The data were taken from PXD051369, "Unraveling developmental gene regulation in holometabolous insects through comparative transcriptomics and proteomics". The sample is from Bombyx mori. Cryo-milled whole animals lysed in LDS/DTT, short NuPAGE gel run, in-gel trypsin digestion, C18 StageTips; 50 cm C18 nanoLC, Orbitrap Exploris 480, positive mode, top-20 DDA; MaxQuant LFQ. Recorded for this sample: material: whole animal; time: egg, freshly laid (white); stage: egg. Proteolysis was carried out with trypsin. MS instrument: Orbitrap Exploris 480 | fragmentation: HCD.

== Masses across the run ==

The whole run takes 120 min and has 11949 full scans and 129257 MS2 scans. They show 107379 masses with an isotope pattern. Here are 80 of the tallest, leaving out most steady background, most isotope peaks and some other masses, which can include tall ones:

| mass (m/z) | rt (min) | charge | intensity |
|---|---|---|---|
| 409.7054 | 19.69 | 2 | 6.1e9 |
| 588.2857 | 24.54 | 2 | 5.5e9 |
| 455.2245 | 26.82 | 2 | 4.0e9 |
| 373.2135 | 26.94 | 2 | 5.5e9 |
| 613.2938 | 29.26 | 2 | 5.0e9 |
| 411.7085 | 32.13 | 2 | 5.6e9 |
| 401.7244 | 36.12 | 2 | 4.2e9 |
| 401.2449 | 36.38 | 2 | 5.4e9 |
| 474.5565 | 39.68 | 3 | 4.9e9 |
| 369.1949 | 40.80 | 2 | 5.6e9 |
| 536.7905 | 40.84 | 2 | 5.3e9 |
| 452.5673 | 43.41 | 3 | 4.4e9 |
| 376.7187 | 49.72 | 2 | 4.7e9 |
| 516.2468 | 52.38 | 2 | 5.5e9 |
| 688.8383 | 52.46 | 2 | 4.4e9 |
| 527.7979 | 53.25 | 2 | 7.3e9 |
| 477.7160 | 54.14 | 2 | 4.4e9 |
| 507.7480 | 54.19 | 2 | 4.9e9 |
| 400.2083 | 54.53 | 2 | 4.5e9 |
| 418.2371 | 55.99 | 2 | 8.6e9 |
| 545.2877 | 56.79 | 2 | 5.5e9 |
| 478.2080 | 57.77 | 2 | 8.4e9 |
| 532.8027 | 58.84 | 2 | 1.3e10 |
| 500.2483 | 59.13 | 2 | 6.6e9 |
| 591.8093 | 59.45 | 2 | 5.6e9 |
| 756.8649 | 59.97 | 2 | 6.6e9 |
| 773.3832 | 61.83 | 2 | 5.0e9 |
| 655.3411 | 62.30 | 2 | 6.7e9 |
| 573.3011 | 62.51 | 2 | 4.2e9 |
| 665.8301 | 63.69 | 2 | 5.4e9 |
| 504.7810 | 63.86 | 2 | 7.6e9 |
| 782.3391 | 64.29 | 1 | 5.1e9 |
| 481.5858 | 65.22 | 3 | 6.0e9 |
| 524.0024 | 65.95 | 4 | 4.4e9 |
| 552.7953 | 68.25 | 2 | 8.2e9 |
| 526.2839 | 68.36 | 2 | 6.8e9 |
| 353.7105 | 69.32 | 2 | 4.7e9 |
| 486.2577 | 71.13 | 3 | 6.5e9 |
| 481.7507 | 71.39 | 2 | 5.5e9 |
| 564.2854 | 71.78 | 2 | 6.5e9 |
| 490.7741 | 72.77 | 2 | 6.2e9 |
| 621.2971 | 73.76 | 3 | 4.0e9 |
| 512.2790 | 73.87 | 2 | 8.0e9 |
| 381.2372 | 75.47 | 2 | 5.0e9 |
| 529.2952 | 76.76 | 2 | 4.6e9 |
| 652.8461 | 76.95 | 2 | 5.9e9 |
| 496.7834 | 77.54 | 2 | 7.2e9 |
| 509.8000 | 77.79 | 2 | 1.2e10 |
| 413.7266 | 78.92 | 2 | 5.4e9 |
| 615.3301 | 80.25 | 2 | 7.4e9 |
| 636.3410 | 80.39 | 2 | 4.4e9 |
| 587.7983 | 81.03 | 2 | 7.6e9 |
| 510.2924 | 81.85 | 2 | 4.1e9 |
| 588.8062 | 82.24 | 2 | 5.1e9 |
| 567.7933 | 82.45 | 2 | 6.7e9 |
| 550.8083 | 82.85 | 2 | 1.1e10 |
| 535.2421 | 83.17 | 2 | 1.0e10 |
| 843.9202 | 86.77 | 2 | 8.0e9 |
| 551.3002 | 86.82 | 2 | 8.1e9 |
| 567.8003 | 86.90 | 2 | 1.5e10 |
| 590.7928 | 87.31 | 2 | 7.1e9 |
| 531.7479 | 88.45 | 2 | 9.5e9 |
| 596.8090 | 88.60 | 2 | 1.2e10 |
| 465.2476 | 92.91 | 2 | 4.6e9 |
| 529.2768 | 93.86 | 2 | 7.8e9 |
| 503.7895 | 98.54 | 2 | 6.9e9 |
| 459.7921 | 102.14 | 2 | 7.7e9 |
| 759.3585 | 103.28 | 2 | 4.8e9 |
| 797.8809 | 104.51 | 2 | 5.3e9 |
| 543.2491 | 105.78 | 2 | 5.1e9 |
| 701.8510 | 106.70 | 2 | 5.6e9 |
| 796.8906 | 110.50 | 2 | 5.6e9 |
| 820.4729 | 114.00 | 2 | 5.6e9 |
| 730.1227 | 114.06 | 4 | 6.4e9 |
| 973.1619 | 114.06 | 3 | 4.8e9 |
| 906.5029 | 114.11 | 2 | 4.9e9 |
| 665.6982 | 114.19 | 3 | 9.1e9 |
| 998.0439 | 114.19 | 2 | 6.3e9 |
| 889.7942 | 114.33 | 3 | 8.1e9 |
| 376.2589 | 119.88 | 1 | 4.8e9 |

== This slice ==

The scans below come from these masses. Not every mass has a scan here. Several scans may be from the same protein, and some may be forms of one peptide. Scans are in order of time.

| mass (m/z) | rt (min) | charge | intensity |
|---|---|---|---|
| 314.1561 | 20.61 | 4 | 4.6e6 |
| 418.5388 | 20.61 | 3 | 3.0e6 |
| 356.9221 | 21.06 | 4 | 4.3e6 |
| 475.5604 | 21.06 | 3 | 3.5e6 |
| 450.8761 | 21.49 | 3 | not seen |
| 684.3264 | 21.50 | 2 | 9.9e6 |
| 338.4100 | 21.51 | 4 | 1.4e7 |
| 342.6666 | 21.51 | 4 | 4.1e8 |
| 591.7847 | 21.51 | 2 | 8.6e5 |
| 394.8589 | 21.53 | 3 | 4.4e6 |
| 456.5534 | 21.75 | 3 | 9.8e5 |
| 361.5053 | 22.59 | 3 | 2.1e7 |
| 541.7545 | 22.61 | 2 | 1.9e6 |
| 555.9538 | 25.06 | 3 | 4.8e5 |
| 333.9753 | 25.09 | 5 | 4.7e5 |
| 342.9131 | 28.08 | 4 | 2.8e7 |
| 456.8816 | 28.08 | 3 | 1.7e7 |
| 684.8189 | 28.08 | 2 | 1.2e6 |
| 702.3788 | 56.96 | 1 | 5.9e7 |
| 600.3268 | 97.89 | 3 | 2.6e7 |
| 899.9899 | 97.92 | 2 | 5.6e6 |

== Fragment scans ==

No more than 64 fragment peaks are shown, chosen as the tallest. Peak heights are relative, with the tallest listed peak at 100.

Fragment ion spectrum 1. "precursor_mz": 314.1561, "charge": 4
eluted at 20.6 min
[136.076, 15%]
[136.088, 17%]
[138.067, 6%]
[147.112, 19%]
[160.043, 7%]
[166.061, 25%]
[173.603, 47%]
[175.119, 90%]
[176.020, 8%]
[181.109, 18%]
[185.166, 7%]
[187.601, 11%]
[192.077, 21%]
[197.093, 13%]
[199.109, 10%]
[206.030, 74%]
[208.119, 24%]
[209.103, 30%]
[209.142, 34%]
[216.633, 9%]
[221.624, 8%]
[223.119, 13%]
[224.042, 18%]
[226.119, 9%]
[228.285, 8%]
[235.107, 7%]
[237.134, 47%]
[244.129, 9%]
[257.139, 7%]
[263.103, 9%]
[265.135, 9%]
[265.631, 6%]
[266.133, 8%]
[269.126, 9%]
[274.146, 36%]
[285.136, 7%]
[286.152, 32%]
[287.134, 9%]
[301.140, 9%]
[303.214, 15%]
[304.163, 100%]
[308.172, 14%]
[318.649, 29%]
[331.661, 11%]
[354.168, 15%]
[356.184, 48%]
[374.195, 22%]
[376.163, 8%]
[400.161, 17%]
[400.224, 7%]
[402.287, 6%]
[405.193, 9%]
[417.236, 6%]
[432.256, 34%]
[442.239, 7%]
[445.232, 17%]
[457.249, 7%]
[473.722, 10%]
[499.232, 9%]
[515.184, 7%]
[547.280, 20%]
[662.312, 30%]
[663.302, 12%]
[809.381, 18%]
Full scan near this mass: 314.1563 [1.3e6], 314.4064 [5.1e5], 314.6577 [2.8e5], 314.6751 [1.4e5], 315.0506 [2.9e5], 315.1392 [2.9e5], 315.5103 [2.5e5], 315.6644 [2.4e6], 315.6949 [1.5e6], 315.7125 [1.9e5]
Proposed peptides: {"AHVHFDDKER": "99%"}
What each peak is:
m/z 175.119: y1+
m/z 304.163: y2+
m/z 432.256: y3+
m/z 216.633: y3++
m/z 547.280: y4+
m/z 274.146: y4++
m/z 662.312: y5+
m/z 331.661: y5++
m/z 809.381: y6+
m/z 405.193: y6++
m/z 473.722: y7++
m/z 209.103: b2+
m/z 308.172: b3+
m/z 445.232: b4+
m/z 223.119: b4++
m/z 354.168: b6++
m/z 286.152: y2-H2O+
m/z 287.134: y2-NH3+
m/z 208.119: y3-NH3++
m/z 265.631: y4-NH3++
m/z 181.109: a2+
m/z 417.236: a4+
m/z 209.142: int. HV-CO
m/z 235.107: int. FD-CO
m/z 237.134: int. HV
m/z 244.129: int. DK
m/z 257.139: int. HF-CO
m/z 263.103: int. FD
m/z 285.136: int. HF
m/z 374.195: int. HVH
m/z 400.161: int. HFD
m/z 499.232: int. VHFD

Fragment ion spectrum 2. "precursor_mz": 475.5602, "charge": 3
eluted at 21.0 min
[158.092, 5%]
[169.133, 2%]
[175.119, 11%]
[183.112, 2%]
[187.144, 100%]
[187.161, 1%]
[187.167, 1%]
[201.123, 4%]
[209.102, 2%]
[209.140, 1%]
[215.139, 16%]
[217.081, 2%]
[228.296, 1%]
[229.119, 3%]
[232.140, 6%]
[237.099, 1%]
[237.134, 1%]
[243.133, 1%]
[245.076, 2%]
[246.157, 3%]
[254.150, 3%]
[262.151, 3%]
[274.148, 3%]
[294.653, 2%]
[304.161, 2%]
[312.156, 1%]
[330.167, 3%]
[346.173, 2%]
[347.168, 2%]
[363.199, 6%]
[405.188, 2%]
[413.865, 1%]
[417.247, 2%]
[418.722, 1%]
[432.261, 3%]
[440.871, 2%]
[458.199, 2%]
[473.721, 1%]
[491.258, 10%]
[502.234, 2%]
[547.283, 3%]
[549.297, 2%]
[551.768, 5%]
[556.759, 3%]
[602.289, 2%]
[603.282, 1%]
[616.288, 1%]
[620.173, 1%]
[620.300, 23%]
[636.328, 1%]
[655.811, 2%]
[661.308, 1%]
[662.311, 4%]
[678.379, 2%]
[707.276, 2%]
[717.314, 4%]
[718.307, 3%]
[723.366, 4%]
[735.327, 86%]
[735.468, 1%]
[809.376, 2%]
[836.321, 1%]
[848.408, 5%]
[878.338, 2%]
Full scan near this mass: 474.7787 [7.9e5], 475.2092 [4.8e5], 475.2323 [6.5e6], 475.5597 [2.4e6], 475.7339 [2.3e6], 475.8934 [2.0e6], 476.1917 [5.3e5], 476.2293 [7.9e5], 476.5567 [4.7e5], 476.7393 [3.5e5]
Relative to scan 1, the neutral mass is about 171.06 Da heavier. Recurring here: scan 1's y1+, y2+, y3+, y4+, y4++, y5+, y6+ and y6++. Shifted by that mass: scan 1's b4+ to 616.288 (b5+ here).
Proposed peptides: {"NAHVH[+57.0215]FDDKER": "70%"}
What each peak is:
m/z 175.119: y1+
m/z 304.161: y2+
m/z 432.261: y3+
m/z 547.283: y4+
m/z 274.148: y4++
m/z 662.311: y5+
m/z 809.376: y6+
m/z 405.188: y6++
m/z 502.234: y7++
m/z 551.768: y8++
m/z 620.300: y9++
m/z 413.865: y9+++
m/z 655.811: y10++
m/z 616.288: b5+
m/z 158.092: a2+

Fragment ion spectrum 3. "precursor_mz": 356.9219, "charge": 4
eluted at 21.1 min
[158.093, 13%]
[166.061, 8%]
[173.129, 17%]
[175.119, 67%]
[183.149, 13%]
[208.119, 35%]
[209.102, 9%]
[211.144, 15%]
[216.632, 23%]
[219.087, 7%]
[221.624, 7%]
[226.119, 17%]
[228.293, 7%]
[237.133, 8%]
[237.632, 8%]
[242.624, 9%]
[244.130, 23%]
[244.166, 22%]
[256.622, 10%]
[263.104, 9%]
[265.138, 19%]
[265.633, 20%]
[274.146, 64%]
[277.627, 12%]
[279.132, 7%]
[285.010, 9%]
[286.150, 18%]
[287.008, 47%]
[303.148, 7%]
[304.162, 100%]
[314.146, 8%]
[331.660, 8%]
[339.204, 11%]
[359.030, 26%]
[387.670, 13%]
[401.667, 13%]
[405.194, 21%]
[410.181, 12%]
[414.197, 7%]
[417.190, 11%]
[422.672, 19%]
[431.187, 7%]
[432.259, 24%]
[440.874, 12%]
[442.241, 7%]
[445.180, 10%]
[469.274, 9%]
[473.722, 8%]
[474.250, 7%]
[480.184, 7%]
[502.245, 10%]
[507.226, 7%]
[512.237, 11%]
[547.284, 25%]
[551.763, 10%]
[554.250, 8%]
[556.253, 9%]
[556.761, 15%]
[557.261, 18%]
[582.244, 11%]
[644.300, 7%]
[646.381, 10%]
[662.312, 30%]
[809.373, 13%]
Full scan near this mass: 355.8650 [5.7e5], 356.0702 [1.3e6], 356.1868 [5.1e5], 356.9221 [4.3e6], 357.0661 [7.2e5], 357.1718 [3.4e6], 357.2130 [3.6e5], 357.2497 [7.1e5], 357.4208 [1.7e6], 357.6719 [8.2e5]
Against scan 1, this peptide measures about 171.06 Da heavier. Shared peaks include scan 1's y3++, y4+, y4++, y5+, y5++, y6+, y6++ and y7++.
Proposed peptides: {"[+57.0215]-NAHVHFDDKER": "55%", "NAH[+57.0215]VHFDDKER": "10%", "NAHVH[+57.0215]FDDKER": "5%"}
What each peak is under the best match:
m/z 175.119: y1+
m/z 304.162: y2+
m/z 432.259: y3+
m/z 216.632: y3++
m/z 547.284: y4+
m/z 274.146: y4++
m/z 662.312: y5+
m/z 331.660: y5++
m/z 809.373: y6+
m/z 405.194: y6++
m/z 473.722: y7++
m/z 158.093: y1-NH3+
m/z 286.150: y2-H2O+
m/z 208.119: y3-NH3++
m/z 265.138: y4-H2O++
m/z 265.633: y4-NH3++
m/z 644.300: y5-H2O+
m/z 431.187: b7-NH3++
m/z 209.102: int. AH
m/z 237.133: int. HV
m/z 244.130: int. DK
m/z 263.104: int. FD

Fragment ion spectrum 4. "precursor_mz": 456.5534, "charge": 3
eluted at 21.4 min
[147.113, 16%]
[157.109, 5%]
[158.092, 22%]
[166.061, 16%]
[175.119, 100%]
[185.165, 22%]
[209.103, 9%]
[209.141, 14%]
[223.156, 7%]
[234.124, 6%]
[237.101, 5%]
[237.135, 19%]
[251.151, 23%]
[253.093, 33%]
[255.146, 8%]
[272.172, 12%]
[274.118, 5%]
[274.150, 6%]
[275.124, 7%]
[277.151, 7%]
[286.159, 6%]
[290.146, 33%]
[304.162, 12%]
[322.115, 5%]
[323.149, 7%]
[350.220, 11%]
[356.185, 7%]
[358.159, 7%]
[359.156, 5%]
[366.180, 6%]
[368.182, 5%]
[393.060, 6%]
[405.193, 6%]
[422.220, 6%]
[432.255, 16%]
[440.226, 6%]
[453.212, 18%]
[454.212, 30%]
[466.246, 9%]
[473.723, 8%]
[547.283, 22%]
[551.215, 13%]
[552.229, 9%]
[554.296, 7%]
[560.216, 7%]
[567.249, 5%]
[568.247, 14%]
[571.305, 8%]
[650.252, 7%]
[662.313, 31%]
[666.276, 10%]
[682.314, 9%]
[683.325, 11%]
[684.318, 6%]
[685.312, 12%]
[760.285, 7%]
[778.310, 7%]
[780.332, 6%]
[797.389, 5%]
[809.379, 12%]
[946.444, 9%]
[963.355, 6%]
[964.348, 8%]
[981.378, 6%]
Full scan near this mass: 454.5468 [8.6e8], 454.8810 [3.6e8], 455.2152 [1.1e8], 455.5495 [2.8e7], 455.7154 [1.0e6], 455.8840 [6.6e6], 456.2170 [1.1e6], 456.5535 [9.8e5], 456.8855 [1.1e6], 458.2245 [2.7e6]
Relative to scan 1, this peptide measures about 114.04 Da heavier. The peaks in common include scan 1's y2+, y3+, y4+, y4++, y5+, y6+, y6++ and y7++. Shifted by that mass: that scan's b2+ to 323.149 (b3+ here), b3+ to 422.220 (b4+ here).
Proposed peptides: {"NAHVHFDDKER": "99%"}
What each peak is:
m/z 175.119: y1+
m/z 304.162: y2+
m/z 432.255: y3+
m/z 547.283: y4+
m/z 274.150: y4++
m/z 662.313: y5+
m/z 809.379: y6+
m/z 405.193: y6++
m/z 946.444: y7+
m/z 473.723: y7++
m/z 323.149: b3+
m/z 422.220: b4+
m/z 157.109: y1-H2O+
m/z 158.092: a2+
m/z 359.156: int. DDK

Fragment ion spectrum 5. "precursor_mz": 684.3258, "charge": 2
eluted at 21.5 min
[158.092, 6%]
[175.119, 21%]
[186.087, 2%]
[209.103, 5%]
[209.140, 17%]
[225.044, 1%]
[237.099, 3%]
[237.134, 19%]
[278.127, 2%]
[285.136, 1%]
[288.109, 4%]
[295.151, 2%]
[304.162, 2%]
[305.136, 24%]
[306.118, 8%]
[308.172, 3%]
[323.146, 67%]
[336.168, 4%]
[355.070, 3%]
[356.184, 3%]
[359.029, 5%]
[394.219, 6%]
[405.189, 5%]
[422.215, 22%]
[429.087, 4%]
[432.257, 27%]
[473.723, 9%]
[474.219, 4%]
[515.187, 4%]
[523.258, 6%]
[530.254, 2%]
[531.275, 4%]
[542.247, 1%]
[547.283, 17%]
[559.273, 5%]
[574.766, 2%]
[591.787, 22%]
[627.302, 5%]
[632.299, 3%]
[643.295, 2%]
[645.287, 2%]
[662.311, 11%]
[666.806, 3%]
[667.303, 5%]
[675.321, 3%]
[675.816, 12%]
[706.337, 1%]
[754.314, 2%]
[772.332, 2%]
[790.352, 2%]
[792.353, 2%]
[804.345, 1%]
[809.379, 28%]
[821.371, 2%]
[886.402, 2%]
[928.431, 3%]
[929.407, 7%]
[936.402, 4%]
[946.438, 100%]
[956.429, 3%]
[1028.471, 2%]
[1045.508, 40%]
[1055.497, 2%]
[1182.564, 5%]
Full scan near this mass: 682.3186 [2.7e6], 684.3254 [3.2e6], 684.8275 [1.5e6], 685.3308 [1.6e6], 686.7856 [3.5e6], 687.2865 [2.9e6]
Same neutral mass as scan 4, in a different charge state and at about the same time. Recurring here: scan 4's y2+, y3+, y4+, y5+, y6+, y6++, y7+ and y7++.
Proposed peptides: {"NAHVHFDDKER": "99%"}
What each peak is:
m/z 175.119: y1+
m/z 304.162: y2+
m/z 432.257: y3+
m/z 547.283: y4+
m/z 662.311: y5+
m/z 809.379: y6+
m/z 405.189: y6++
m/z 946.438: y7+
m/z 473.723: y7++
m/z 1045.508: y8+
m/z 523.258: y8++
m/z 1182.564: y9+
m/z 591.787: y9++
m/z 627.302: y10++
m/z 186.087: b2+
m/z 323.146: b3+
m/z 422.215: b4+
m/z 559.273: b5+
m/z 706.337: b6+
m/z 821.371: b7+
m/z 936.402: b8+
m/z 530.254: y4-NH3+
m/z 645.287: y5-NH3+
m/z 792.353: y6-NH3+
m/z 928.431: y7-H2O+
m/z 929.407: y7-NH3+
m/z 1028.471: y8-NH3+
m/z 305.136: b3-H2O+
m/z 306.118: b3-NH3+
m/z 542.247: b5-NH3+
m/z 804.345: b7-NH3+
m/z 158.092: a2+
m/z 295.151: a3+
m/z 394.219: a4+
m/z 531.275: a5+
m/z 675.321: p-H2O++
m/z 675.816: p-NH3++
m/z 209.103: int. AH
m/z 209.140: int. HV-CO
m/z 237.134: int. HV
m/z 285.136: int. HF
m/z 308.172: int. AHV
m/z 515.187: int. HFDD

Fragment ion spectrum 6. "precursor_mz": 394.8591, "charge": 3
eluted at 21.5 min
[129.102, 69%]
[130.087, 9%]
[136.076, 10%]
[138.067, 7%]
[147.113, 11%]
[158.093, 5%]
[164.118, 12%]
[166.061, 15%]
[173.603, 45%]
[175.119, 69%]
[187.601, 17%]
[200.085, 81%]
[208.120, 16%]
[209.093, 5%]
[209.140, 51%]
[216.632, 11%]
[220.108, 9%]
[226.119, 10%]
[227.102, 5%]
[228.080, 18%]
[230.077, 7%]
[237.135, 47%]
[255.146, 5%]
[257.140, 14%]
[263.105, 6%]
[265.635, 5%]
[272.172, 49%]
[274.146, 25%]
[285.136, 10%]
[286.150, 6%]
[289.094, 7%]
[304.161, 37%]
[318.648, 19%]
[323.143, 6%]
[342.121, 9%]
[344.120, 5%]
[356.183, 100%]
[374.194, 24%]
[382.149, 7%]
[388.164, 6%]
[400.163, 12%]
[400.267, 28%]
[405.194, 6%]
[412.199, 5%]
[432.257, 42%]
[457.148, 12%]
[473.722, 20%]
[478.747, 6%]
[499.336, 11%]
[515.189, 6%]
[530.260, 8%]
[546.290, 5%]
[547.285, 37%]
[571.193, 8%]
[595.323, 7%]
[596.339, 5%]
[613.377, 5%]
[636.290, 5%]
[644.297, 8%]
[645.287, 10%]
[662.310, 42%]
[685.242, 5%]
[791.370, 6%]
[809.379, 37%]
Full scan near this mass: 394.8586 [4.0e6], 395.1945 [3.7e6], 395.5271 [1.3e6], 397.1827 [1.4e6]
Relative to scan 1, this peptide measures about 71.04 Da lighter. The peaks in common include scan 1's y3+, y3++, y4+, y4++, y5+, y6+, y6++ and y7++. Moved by the same mass, divided by the ion's charge: that scan's b3+ to 237.135 (b2+ here), b4+ to 374.194 (b3+ here), b4++ to 187.601 (b3++ here), b6++ to 318.648 (b5++ here).
Proposed peptides: {"HVHFDDKER": "99%"}
What each peak is:
m/z 175.119: y1+
m/z 304.161: y2+
m/z 432.257: y3+
m/z 216.632: y3++
m/z 547.285: y4+
m/z 274.146: y4++
m/z 662.310: y5+
m/z 809.379: y6+
m/z 405.194: y6++
m/z 473.722: y7++
m/z 237.135: b2+
m/z 374.194: b3+
m/z 187.601: b3++
m/z 636.290: b5+
m/z 318.648: b5++
m/z 158.093: y1-NH3+
m/z 286.150: y2-H2O+
m/z 208.120: y3-NH3++
m/z 530.260: y4-NH3+
m/z 265.635: y4-NH3++
m/z 644.297: y5-H2O+
m/z 645.287: y5-NH3+
m/z 323.143: y5-NH3++
m/z 791.370: y6-H2O+
m/z 356.183: b3-H2O+
m/z 209.140: a2+
m/z 257.140: int. HF-CO
m/z 263.105: int. FD
m/z 285.136: int. HF
m/z 400.163: int. HFD
m/z 515.189: int. HFDD

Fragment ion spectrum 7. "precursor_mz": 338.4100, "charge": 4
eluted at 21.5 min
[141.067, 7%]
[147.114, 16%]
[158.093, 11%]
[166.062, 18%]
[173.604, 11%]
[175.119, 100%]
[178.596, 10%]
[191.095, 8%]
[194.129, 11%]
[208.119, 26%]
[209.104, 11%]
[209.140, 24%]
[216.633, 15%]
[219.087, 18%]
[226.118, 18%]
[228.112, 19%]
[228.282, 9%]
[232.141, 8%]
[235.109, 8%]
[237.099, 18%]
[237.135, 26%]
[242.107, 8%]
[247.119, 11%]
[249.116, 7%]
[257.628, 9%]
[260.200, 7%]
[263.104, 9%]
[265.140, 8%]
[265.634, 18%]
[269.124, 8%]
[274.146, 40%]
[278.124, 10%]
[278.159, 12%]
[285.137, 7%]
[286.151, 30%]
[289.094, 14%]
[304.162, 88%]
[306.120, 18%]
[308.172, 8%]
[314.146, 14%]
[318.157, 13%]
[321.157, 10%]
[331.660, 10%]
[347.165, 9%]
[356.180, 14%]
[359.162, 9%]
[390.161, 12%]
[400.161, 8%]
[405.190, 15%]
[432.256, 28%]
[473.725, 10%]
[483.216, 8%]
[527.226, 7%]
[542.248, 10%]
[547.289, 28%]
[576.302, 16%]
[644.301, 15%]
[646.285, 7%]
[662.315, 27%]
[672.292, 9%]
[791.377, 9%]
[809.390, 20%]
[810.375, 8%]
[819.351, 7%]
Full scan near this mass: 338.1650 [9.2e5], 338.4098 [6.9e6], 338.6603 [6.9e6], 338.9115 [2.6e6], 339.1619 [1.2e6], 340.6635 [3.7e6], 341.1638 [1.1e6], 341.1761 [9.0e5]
Relative to scan 5, the neutral mass is about 17.03 Da lighter. Shared peaks include scan 5's y1+, y2+, y3+, y4+, y5+, y6+ and y7++. Moved by the same mass: scan 5's b3+ to 306.120, b4+ to 405.190, b5+ to 542.248.
Proposed peptides: {"N[-17.0265]AHVHFDDKER": "70%"}
What each peak is:
m/z 175.119: y1+
m/z 304.162: y2+
m/z 432.256: y3+
m/z 216.633: y3++
m/z 547.289: y4+
m/z 274.146: y4++
m/z 662.315: y5+
m/z 331.660: y5++
m/z 809.390: y6+
m/z 473.725: y7++
m/z 306.120: b3+
m/z 405.190: b4+
m/z 542.248: b5+
m/z 158.093: y1-NH3+
m/z 286.151: y2-H2O+
m/z 208.119: y3-NH3++
m/z 265.140: y4-H2O++
m/z 265.634: y4-NH3++
m/z 644.301: y5-H2O+
m/z 791.377: y6-H2O+
m/z 289.094: b3-NH3+
m/z 672.292: b6-NH3+
m/z 141.067: a2+
m/z 278.124: a3+
m/z 209.104: int. AH
m/z 209.140: int. HV-CO
m/z 235.109: int. FD-CO
m/z 237.135: int. HV
m/z 263.104: int. FD
m/z 285.137: int. HF
m/z 308.172: int. AHV
m/z 400.161: int. HFD

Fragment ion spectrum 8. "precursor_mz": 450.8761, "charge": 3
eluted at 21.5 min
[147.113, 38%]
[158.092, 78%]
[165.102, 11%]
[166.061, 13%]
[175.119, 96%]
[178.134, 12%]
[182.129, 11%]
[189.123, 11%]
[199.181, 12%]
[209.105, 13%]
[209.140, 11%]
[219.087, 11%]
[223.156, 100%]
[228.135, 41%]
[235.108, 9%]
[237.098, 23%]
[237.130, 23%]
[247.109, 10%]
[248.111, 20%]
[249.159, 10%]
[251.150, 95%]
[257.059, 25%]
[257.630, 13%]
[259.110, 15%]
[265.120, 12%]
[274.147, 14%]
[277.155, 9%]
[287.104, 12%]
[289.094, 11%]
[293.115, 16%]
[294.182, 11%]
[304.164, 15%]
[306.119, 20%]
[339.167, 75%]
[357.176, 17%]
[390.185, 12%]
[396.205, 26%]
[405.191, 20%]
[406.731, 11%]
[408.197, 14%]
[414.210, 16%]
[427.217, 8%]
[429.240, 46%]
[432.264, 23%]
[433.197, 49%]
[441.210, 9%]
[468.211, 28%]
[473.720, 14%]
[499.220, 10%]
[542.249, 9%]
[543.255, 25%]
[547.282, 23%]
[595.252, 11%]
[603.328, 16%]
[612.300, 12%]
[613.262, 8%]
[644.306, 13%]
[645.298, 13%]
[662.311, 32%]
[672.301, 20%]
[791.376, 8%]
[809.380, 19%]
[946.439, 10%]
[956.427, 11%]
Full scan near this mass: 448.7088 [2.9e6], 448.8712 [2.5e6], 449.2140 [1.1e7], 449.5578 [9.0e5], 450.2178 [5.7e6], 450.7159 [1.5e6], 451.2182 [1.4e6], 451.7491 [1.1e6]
Compared with scan 5, this peptide measures about 17.03 Da lighter. The peaks in common include that scan's y1+, y2+, y3+, y4+, y5+, y6+, y7+ and y7++. Shifted by that mass: that scan's b3+ to 306.119, b4+ to 405.191, b5+ to 542.249.
Proposed peptides: {"N[-17.0265]AHVHFDDKER": "70%"}
What each peak is:
m/z 175.119: y1+
m/z 304.164: y2+
m/z 432.264: y3+
m/z 547.282: y4+
m/z 274.147: y4++
m/z 662.311: y5+
m/z 809.380: y6+
m/z 946.439: y7+
m/z 473.720: y7++
m/z 306.119: b3+
m/z 405.191: b4+
m/z 542.249: b5+
m/z 158.092: y1-NH3+
m/z 644.306: y5-H2O+
m/z 791.376: y6-H2O+
m/z 289.094: b3-NH3+
m/z 672.301: b6-NH3+

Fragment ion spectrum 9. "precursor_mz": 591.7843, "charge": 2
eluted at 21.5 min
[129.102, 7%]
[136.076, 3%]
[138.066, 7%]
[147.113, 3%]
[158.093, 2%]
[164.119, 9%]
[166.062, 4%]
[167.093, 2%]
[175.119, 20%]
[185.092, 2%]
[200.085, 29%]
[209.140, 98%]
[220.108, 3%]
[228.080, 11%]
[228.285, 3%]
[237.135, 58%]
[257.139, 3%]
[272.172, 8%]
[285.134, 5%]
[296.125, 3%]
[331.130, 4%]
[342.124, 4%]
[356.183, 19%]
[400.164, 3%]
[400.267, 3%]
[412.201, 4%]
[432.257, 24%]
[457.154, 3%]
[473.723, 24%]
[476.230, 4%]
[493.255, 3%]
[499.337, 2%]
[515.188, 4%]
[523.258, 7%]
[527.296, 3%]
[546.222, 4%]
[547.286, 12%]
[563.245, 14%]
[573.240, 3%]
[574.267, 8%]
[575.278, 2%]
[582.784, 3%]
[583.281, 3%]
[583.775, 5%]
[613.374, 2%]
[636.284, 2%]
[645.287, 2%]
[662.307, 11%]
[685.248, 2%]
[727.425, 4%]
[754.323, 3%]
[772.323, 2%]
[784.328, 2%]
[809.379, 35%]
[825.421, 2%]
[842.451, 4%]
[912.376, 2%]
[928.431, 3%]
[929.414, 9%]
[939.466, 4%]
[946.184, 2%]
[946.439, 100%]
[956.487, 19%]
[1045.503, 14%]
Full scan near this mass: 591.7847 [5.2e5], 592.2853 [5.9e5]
The same neutral mass as scan 6, in a different charge state and at about the same time. Recurring here: that scan's b2+, b5+, y1+, y3+, y4+, y5+, y6+ and y7++.
Proposed peptides: {"HVHFDDKER": "99%"}
What each peak is:
m/z 175.119: y1+
m/z 432.257: y3+
m/z 547.286: y4+
m/z 662.307: y5+
m/z 809.379: y6+
m/z 946.439: y7+
m/z 473.723: y7++
m/z 1045.503: y8+
m/z 523.258: y8++
m/z 237.135: b2+
m/z 636.284: b5+
m/z 158.093: y1-NH3+
m/z 645.287: y5-NH3+
m/z 928.431: y7-H2O+
m/z 929.414: y7-NH3+
m/z 356.183: b3-H2O+
m/z 209.140: a2+
m/z 582.784: p-H2O++
m/z 257.139: int. HF-CO
m/z 285.134: int. HF
m/z 400.164: int. HFD
m/z 515.188: int. HFDD
m/z 583.281: p-H2O++ isotope

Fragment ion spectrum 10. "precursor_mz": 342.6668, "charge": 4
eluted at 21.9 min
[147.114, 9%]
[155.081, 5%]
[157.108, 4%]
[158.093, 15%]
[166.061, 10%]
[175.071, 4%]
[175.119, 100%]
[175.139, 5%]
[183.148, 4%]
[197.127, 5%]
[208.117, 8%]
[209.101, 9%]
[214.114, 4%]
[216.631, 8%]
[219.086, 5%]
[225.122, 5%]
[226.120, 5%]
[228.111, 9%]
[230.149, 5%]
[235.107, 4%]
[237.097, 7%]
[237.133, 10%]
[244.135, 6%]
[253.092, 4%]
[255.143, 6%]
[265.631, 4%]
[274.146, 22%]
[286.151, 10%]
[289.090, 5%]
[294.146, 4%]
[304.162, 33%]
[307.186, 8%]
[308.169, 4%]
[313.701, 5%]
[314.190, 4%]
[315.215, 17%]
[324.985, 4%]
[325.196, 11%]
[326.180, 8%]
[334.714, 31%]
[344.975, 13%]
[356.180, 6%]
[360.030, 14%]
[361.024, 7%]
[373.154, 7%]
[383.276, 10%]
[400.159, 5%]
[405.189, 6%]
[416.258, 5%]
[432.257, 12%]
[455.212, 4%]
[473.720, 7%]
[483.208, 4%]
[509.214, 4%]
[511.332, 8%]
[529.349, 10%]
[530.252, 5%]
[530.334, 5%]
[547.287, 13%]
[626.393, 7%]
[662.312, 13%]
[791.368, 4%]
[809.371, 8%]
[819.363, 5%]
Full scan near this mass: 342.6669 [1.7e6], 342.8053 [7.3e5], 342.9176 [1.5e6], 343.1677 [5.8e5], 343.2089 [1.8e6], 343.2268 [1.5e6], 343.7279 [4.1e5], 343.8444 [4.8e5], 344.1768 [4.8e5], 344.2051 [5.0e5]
Same neutral mass as scan 4, at another charge. Recurring here: scan 4's y2+, y3+, y4+, y4++, y5+, y6+, y6++ and y7++.
Proposed peptides: {"NAHVHFDDKER": "99%"}
What each peak is:
m/z 175.119: y1+
m/z 304.162: y2+
m/z 432.257: y3+
m/z 216.631: y3++
m/z 547.287: y4+
m/z 274.146: y4++
m/z 662.312: y5+
m/z 809.371: y6+
m/z 405.189: y6++
m/z 473.720: y7++
m/z 157.108: y1-H2O+
m/z 286.151: y2-H2O+
m/z 208.117: y3-NH3++
m/z 530.252: y4-NH3+
m/z 265.631: y4-NH3++
m/z 791.368: y6-H2O+
m/z 158.093: a2+
m/z 209.101: int. AH
m/z 237.133: int. HV
m/z 400.159: int. HFD

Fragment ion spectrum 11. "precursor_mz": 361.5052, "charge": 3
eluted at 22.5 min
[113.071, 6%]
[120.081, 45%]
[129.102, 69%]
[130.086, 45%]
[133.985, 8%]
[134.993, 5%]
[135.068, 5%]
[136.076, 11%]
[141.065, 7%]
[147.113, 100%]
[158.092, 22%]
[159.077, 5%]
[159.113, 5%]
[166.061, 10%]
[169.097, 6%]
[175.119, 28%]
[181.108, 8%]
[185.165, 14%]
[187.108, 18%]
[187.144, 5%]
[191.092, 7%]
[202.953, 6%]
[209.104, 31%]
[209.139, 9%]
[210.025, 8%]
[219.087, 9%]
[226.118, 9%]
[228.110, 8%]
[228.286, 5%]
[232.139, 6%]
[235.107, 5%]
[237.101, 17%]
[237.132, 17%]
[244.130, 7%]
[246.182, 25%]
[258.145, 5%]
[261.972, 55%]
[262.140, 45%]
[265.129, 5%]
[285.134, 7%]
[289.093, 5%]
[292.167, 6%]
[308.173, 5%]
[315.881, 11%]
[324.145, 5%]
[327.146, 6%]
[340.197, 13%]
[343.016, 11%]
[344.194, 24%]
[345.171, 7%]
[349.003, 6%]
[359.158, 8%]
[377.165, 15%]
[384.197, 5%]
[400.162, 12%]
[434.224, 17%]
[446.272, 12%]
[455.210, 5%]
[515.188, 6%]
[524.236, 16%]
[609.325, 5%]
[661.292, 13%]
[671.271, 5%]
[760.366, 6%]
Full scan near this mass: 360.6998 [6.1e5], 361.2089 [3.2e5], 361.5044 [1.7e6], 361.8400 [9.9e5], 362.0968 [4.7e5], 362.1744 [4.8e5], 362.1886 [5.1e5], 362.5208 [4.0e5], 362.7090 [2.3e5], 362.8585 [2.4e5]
Relative to scan 5, this peptide measures about 285.14 Da lighter. Moved by the same mass: scan 5's y3+ to 147.113 (y1+ here), y4+ to 262.140 (y2+ here), y5+ to 377.165 (y3+ here), y6+ to 524.236 (y4+ here), y7+ to 661.292 (y5+ here).
Proposed peptides: {"NAHVHFDDK": "99%"}
What each peak is:
m/z 147.113: y1+
m/z 262.140: y2+
m/z 377.165: y3+
m/z 524.236: y4+
m/z 661.292: y5+
m/z 760.366: y6+
m/z 129.102: y1-H2O+
m/z 130.086: y1-NH3+
m/z 244.130: y2-H2O+
m/z 359.158: y3-H2O+
m/z 158.092: a2+
m/z 308.173: int. AHV
m/z 400.162: int. HFD
m/z 515.188: int. HFDD
m/z 120.081: immonium F

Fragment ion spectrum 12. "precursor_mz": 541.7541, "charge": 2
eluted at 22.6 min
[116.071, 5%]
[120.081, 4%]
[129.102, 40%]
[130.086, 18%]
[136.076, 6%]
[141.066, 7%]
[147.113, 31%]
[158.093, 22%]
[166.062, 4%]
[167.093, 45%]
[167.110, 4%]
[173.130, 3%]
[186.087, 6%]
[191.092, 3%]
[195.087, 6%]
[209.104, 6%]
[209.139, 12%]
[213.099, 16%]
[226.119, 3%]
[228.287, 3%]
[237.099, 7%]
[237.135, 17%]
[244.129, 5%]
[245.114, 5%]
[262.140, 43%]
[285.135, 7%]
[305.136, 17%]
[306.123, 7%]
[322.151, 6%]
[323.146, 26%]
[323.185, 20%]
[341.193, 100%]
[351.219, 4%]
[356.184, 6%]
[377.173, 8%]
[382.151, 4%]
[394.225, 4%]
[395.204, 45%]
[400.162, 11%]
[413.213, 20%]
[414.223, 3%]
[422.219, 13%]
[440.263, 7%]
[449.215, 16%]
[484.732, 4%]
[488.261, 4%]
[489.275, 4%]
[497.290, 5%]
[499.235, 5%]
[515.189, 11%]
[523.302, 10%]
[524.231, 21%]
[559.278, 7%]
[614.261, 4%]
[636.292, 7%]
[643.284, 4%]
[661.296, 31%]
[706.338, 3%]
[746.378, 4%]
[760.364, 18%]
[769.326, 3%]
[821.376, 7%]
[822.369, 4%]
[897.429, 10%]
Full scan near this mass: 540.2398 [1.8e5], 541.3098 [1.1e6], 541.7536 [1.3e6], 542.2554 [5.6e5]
Same neutral mass as scan 11, at another charge and at about the same time. The peaks in common include that scan's y1+, y2+, y3+, y4+, y5+ and y6+.
Proposed peptides: {"NAHVHFDDK": "99%"}
What each peak is:
m/z 147.113: y1+
m/z 262.140: y2+
m/z 377.173: y3+
m/z 524.231: y4+
m/z 661.296: y5+
m/z 760.364: y6+
m/z 897.429: y7+
m/z 449.215: y7++
m/z 484.732: y8++
m/z 186.087: b2+
m/z 323.146: b3+
m/z 422.219: b4+
m/z 559.278: b5+
m/z 706.338: b6+
m/z 821.376: b7+
m/z 129.102: y1-H2O+
m/z 130.086: y1-NH3+
m/z 244.129: y2-H2O+
m/z 245.114: y2-NH3+
m/z 643.284: y5-H2O+
m/z 322.151: y5-H2O++
m/z 305.136: b3-H2O+
m/z 306.123: b3-NH3+
m/z 158.093: a2+
m/z 209.104: int. AH
m/z 209.139: int. HV-CO
m/z 237.135: int. HV
m/z 285.135: int. HF
m/z 400.162: int. HFD
m/z 499.235: int. VHFD
m/z 515.189: int. HFDD
m/z 120.081: immonium F

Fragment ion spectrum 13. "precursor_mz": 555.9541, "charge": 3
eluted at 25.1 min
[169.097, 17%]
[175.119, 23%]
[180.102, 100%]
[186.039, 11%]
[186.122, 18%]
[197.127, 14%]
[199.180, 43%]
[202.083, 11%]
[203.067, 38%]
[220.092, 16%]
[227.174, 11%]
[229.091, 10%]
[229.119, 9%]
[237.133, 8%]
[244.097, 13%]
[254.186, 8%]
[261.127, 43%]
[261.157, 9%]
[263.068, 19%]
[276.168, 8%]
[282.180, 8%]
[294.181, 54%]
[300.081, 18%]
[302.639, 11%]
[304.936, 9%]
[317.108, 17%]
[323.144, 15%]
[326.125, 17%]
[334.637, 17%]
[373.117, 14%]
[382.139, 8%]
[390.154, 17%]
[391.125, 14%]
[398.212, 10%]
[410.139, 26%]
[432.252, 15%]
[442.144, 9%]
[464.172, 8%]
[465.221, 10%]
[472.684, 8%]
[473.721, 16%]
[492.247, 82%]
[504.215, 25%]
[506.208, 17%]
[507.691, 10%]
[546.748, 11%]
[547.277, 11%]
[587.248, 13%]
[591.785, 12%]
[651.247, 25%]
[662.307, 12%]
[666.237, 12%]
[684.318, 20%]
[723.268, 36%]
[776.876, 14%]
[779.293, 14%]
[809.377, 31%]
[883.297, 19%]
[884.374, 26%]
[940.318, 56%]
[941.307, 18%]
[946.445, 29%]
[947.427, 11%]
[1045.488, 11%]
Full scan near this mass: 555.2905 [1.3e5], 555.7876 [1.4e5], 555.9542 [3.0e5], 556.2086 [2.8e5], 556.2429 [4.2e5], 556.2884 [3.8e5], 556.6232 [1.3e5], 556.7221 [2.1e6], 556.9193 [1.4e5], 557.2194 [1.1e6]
Compared with scan 4, this peptide measures about 298.20 Da heavier. Shared peaks include that scan's y1+, y3+, y4+, y5+, y6+, y7+ and y7++.
Proposed peptides: {"LK[+57.0215]NAHVHFDDKER": "90%"}
What each peak is:
m/z 175.119: y1+
m/z 432.252: y3+
m/z 547.277: y4+
m/z 662.307: y5+
m/z 809.377: y6+
m/z 946.445: y7+
m/z 473.721: y7++
m/z 1045.488: y8+
m/z 591.785: y9++
m/z 684.318: y11++
m/z 776.876: y12++
m/z 323.144: y5-NH3++
m/z 282.180: b2-NH3+

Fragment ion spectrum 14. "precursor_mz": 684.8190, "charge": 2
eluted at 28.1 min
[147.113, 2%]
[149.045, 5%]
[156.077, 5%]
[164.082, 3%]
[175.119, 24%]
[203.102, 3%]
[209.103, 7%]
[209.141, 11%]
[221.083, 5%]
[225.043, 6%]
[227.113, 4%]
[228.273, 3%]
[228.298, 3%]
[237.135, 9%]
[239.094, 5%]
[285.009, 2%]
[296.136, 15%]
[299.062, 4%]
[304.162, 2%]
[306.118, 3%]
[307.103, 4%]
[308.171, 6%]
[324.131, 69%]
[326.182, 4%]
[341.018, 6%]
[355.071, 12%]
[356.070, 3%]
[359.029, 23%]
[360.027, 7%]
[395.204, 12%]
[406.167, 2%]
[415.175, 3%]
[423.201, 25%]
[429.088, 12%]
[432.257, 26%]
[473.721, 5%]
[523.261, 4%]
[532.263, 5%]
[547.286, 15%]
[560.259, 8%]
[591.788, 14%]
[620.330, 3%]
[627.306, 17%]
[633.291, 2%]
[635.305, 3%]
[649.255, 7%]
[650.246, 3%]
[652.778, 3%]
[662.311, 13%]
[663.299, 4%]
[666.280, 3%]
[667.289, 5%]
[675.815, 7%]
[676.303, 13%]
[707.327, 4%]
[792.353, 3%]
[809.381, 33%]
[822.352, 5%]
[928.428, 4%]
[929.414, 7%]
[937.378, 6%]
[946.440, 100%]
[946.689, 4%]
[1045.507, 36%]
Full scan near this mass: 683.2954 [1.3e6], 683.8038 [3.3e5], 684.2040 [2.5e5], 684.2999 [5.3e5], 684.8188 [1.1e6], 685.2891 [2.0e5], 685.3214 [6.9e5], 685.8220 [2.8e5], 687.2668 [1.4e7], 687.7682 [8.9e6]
Compared with scan 4, this peptide measures about 0.99 Da heavier. Shared peaks include that scan's y1+, y2+, y3+, y4+, y5+, y6+, y7+ and y7++. Moved by the same mass: that scan's b3+ to 324.131, b4+ to 423.201.
Proposed peptides: {"N[+0.9840]AHVHFDDKER": "99%"}
What each peak is:
m/z 175.119: y1+
m/z 304.162: y2+
m/z 432.257: y3+
m/z 547.286: y4+
m/z 662.311: y5+
m/z 809.381: y6+
m/z 946.440: y7+
m/z 473.721: y7++
m/z 1045.507: y8+
m/z 523.261: y8++
m/z 591.788: y9++
m/z 627.306: y10++
m/z 324.131: b3+
m/z 423.201: b4+
m/z 560.259: b5+
m/z 707.327: b6+
m/z 822.352: b7+
m/z 937.378: b8+
m/z 792.353: y6-NH3+
m/z 928.428: y7-H2O+
m/z 929.414: y7-NH3+
m/z 306.118: b3-H2O+
m/z 307.103: b3-NH3+
m/z 296.136: a3+
m/z 395.204: a4+
m/z 532.263: a5+
m/z 675.815: p-H2O++
m/z 676.303: p-NH3++
m/z 209.103: int. AH
m/z 209.141: int. HV-CO
m/z 237.135: int. HV
m/z 308.171: int. AHV

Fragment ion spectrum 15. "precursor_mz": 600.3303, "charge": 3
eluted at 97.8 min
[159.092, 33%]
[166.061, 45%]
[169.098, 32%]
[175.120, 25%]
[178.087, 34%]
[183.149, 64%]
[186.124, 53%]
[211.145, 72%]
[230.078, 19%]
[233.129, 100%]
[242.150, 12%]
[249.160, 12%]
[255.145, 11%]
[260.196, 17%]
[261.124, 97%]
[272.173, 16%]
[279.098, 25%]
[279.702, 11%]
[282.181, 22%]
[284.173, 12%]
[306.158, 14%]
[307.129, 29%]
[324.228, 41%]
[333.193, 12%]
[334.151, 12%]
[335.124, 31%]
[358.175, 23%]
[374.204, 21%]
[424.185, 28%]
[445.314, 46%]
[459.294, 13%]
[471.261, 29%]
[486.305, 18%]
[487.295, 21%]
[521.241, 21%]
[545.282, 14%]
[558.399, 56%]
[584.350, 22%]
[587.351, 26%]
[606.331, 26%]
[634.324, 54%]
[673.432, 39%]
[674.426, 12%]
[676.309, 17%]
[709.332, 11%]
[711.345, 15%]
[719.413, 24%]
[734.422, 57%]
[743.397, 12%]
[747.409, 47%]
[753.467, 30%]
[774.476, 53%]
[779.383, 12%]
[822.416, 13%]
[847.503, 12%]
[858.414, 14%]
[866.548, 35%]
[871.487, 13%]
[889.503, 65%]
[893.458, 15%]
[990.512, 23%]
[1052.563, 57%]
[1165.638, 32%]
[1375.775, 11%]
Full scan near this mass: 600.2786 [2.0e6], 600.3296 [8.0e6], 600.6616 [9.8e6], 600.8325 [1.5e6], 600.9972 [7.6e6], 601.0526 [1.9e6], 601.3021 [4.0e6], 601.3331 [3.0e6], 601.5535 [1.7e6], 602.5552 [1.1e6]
Proposed peptides: {"YPYPILYDTDLK[+57.0215]LK": "75%", "YPYPILYDTDLKLK[+57.0215]": "15%"}
What each peak is under the best match:
m/z 260.196: y2+
m/z 445.314: y3+
m/z 558.399: y4+
m/z 279.702: y4++
m/z 673.432: y5+
m/z 774.476: y6+
m/z 889.503: y7+
m/z 1052.563: y8+
m/z 1165.638: y9+
m/z 1375.775: y11+
m/z 261.124: b2+
m/z 424.185: b3+
m/z 521.241: b4+
m/z 634.324: b5+
m/z 747.409: b6+
m/z 871.487: y7-H2O+
m/z 233.129: a2+
m/z 606.331: a5+
m/z 719.413: a6+
m/z 324.228: int. PIL
m/z 358.175: int. PYP
m/z 471.261: int. PYPI
m/z 487.295: int. YPIL
m/z 584.350: int. PYPIL

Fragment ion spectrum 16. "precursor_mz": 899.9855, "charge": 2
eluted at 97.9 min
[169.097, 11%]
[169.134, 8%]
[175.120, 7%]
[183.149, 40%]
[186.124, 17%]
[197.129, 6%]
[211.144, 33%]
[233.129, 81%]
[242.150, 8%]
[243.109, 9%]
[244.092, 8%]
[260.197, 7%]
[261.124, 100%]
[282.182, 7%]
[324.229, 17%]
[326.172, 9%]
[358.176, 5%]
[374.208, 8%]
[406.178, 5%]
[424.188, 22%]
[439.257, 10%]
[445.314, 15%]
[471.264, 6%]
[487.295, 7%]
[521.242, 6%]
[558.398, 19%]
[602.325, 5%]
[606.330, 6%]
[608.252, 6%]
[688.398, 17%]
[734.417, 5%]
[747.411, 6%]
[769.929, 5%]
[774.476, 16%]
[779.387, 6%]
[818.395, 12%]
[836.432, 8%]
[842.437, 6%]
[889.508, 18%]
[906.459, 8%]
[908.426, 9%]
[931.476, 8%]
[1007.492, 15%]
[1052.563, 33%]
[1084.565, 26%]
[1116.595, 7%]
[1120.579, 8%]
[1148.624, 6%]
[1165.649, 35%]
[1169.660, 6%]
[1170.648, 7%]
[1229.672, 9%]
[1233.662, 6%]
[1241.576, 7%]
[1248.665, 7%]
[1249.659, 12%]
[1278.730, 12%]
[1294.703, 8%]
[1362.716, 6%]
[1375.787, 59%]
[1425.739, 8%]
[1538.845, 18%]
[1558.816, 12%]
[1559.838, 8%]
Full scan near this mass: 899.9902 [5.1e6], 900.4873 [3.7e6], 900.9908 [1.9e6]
Proposed peptides: {"YPYPILYDTDLK[+57.0215]LK": "85%"}
What each peak is:
m/z 260.197: y2+
m/z 445.314: y3+
m/z 558.398: y4+
m/z 774.476: y6+
m/z 889.508: y7+
m/z 1052.563: y8+
m/z 1165.649: y9+
m/z 1278.730: y10+
m/z 1375.787: y11+
m/z 688.398: y11++
m/z 1538.845: y12+
m/z 769.929: y12++
m/z 261.124: b2+
m/z 424.188: b3+
m/z 521.242: b4+
m/z 747.411: b6+
m/z 1241.576: b10+
m/z 1148.624: y9-NH3+
m/z 406.178: b3-H2O+
m/z 1007.492: b8-H2O+
m/z 233.129: a2+
m/z 183.149: int. PI-CO
m/z 211.144: int. PI
m/z 324.229: int. PIL
m/z 358.176: int. PYP
m/z 374.208: int. YPI
m/z 471.264: int. PYPI
m/z 487.295: int. YPIL

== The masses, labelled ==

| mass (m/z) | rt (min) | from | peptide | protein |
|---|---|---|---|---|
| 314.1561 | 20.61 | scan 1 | AHVHFDDKER | I |
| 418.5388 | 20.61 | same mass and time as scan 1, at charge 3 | AHVHFDDKER | I |
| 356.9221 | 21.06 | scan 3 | [+57.0215]-NAHVHFDDKER (uncertain) | I, if the peptide is right |
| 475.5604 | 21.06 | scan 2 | NAHVH[+57.0215]FDDKER (uncertain) | I, if the peptide is right |
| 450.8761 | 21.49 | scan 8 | N[-17.0265]AHVHFDDKER (uncertain) | I, if the peptide is right |
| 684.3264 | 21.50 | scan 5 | NAHVHFDDKER | I |
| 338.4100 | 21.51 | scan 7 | N[-17.0265]AHVHFDDKER (uncertain) | I, if the peptide is right |
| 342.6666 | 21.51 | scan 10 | NAHVHFDDKER | I |
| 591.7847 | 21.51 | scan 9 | HVHFDDKER | I |
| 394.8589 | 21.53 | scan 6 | HVHFDDKER | I |
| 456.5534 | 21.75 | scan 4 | NAHVHFDDKER | I |
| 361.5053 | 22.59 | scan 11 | NAHVHFDDK | I |
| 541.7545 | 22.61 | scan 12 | NAHVHFDDK | I |
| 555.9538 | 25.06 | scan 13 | LK[+57.0215]NAHVHFDDKER | I |
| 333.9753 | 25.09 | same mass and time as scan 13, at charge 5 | LK[+57.0215]NAHVHFDDKER | I |
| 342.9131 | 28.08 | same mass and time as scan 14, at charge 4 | N[+0.9840]AHVHFDDKER | I |
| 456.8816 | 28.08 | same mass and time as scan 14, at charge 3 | N[+0.9840]AHVHFDDKER | I |
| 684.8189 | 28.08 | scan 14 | N[+0.9840]AHVHFDDKER | I |
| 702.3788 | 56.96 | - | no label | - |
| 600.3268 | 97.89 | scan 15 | YPYPILYDTDLK[+57.0215]LK (site uncertain) | I |
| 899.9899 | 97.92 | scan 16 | YPYPILYDTDLK[+57.0215]LK | I |

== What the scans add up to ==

- Scans 1, 4, 5, 6, 9, 10, 11, 12, 13, 14, 15 and 16: 6 peptides of Apolipophorin protein (I, G1UIS8). These scans cover residues 3072-3096 of its 3317 residues. Scans 2, 3, 7 and 8 may belong here too.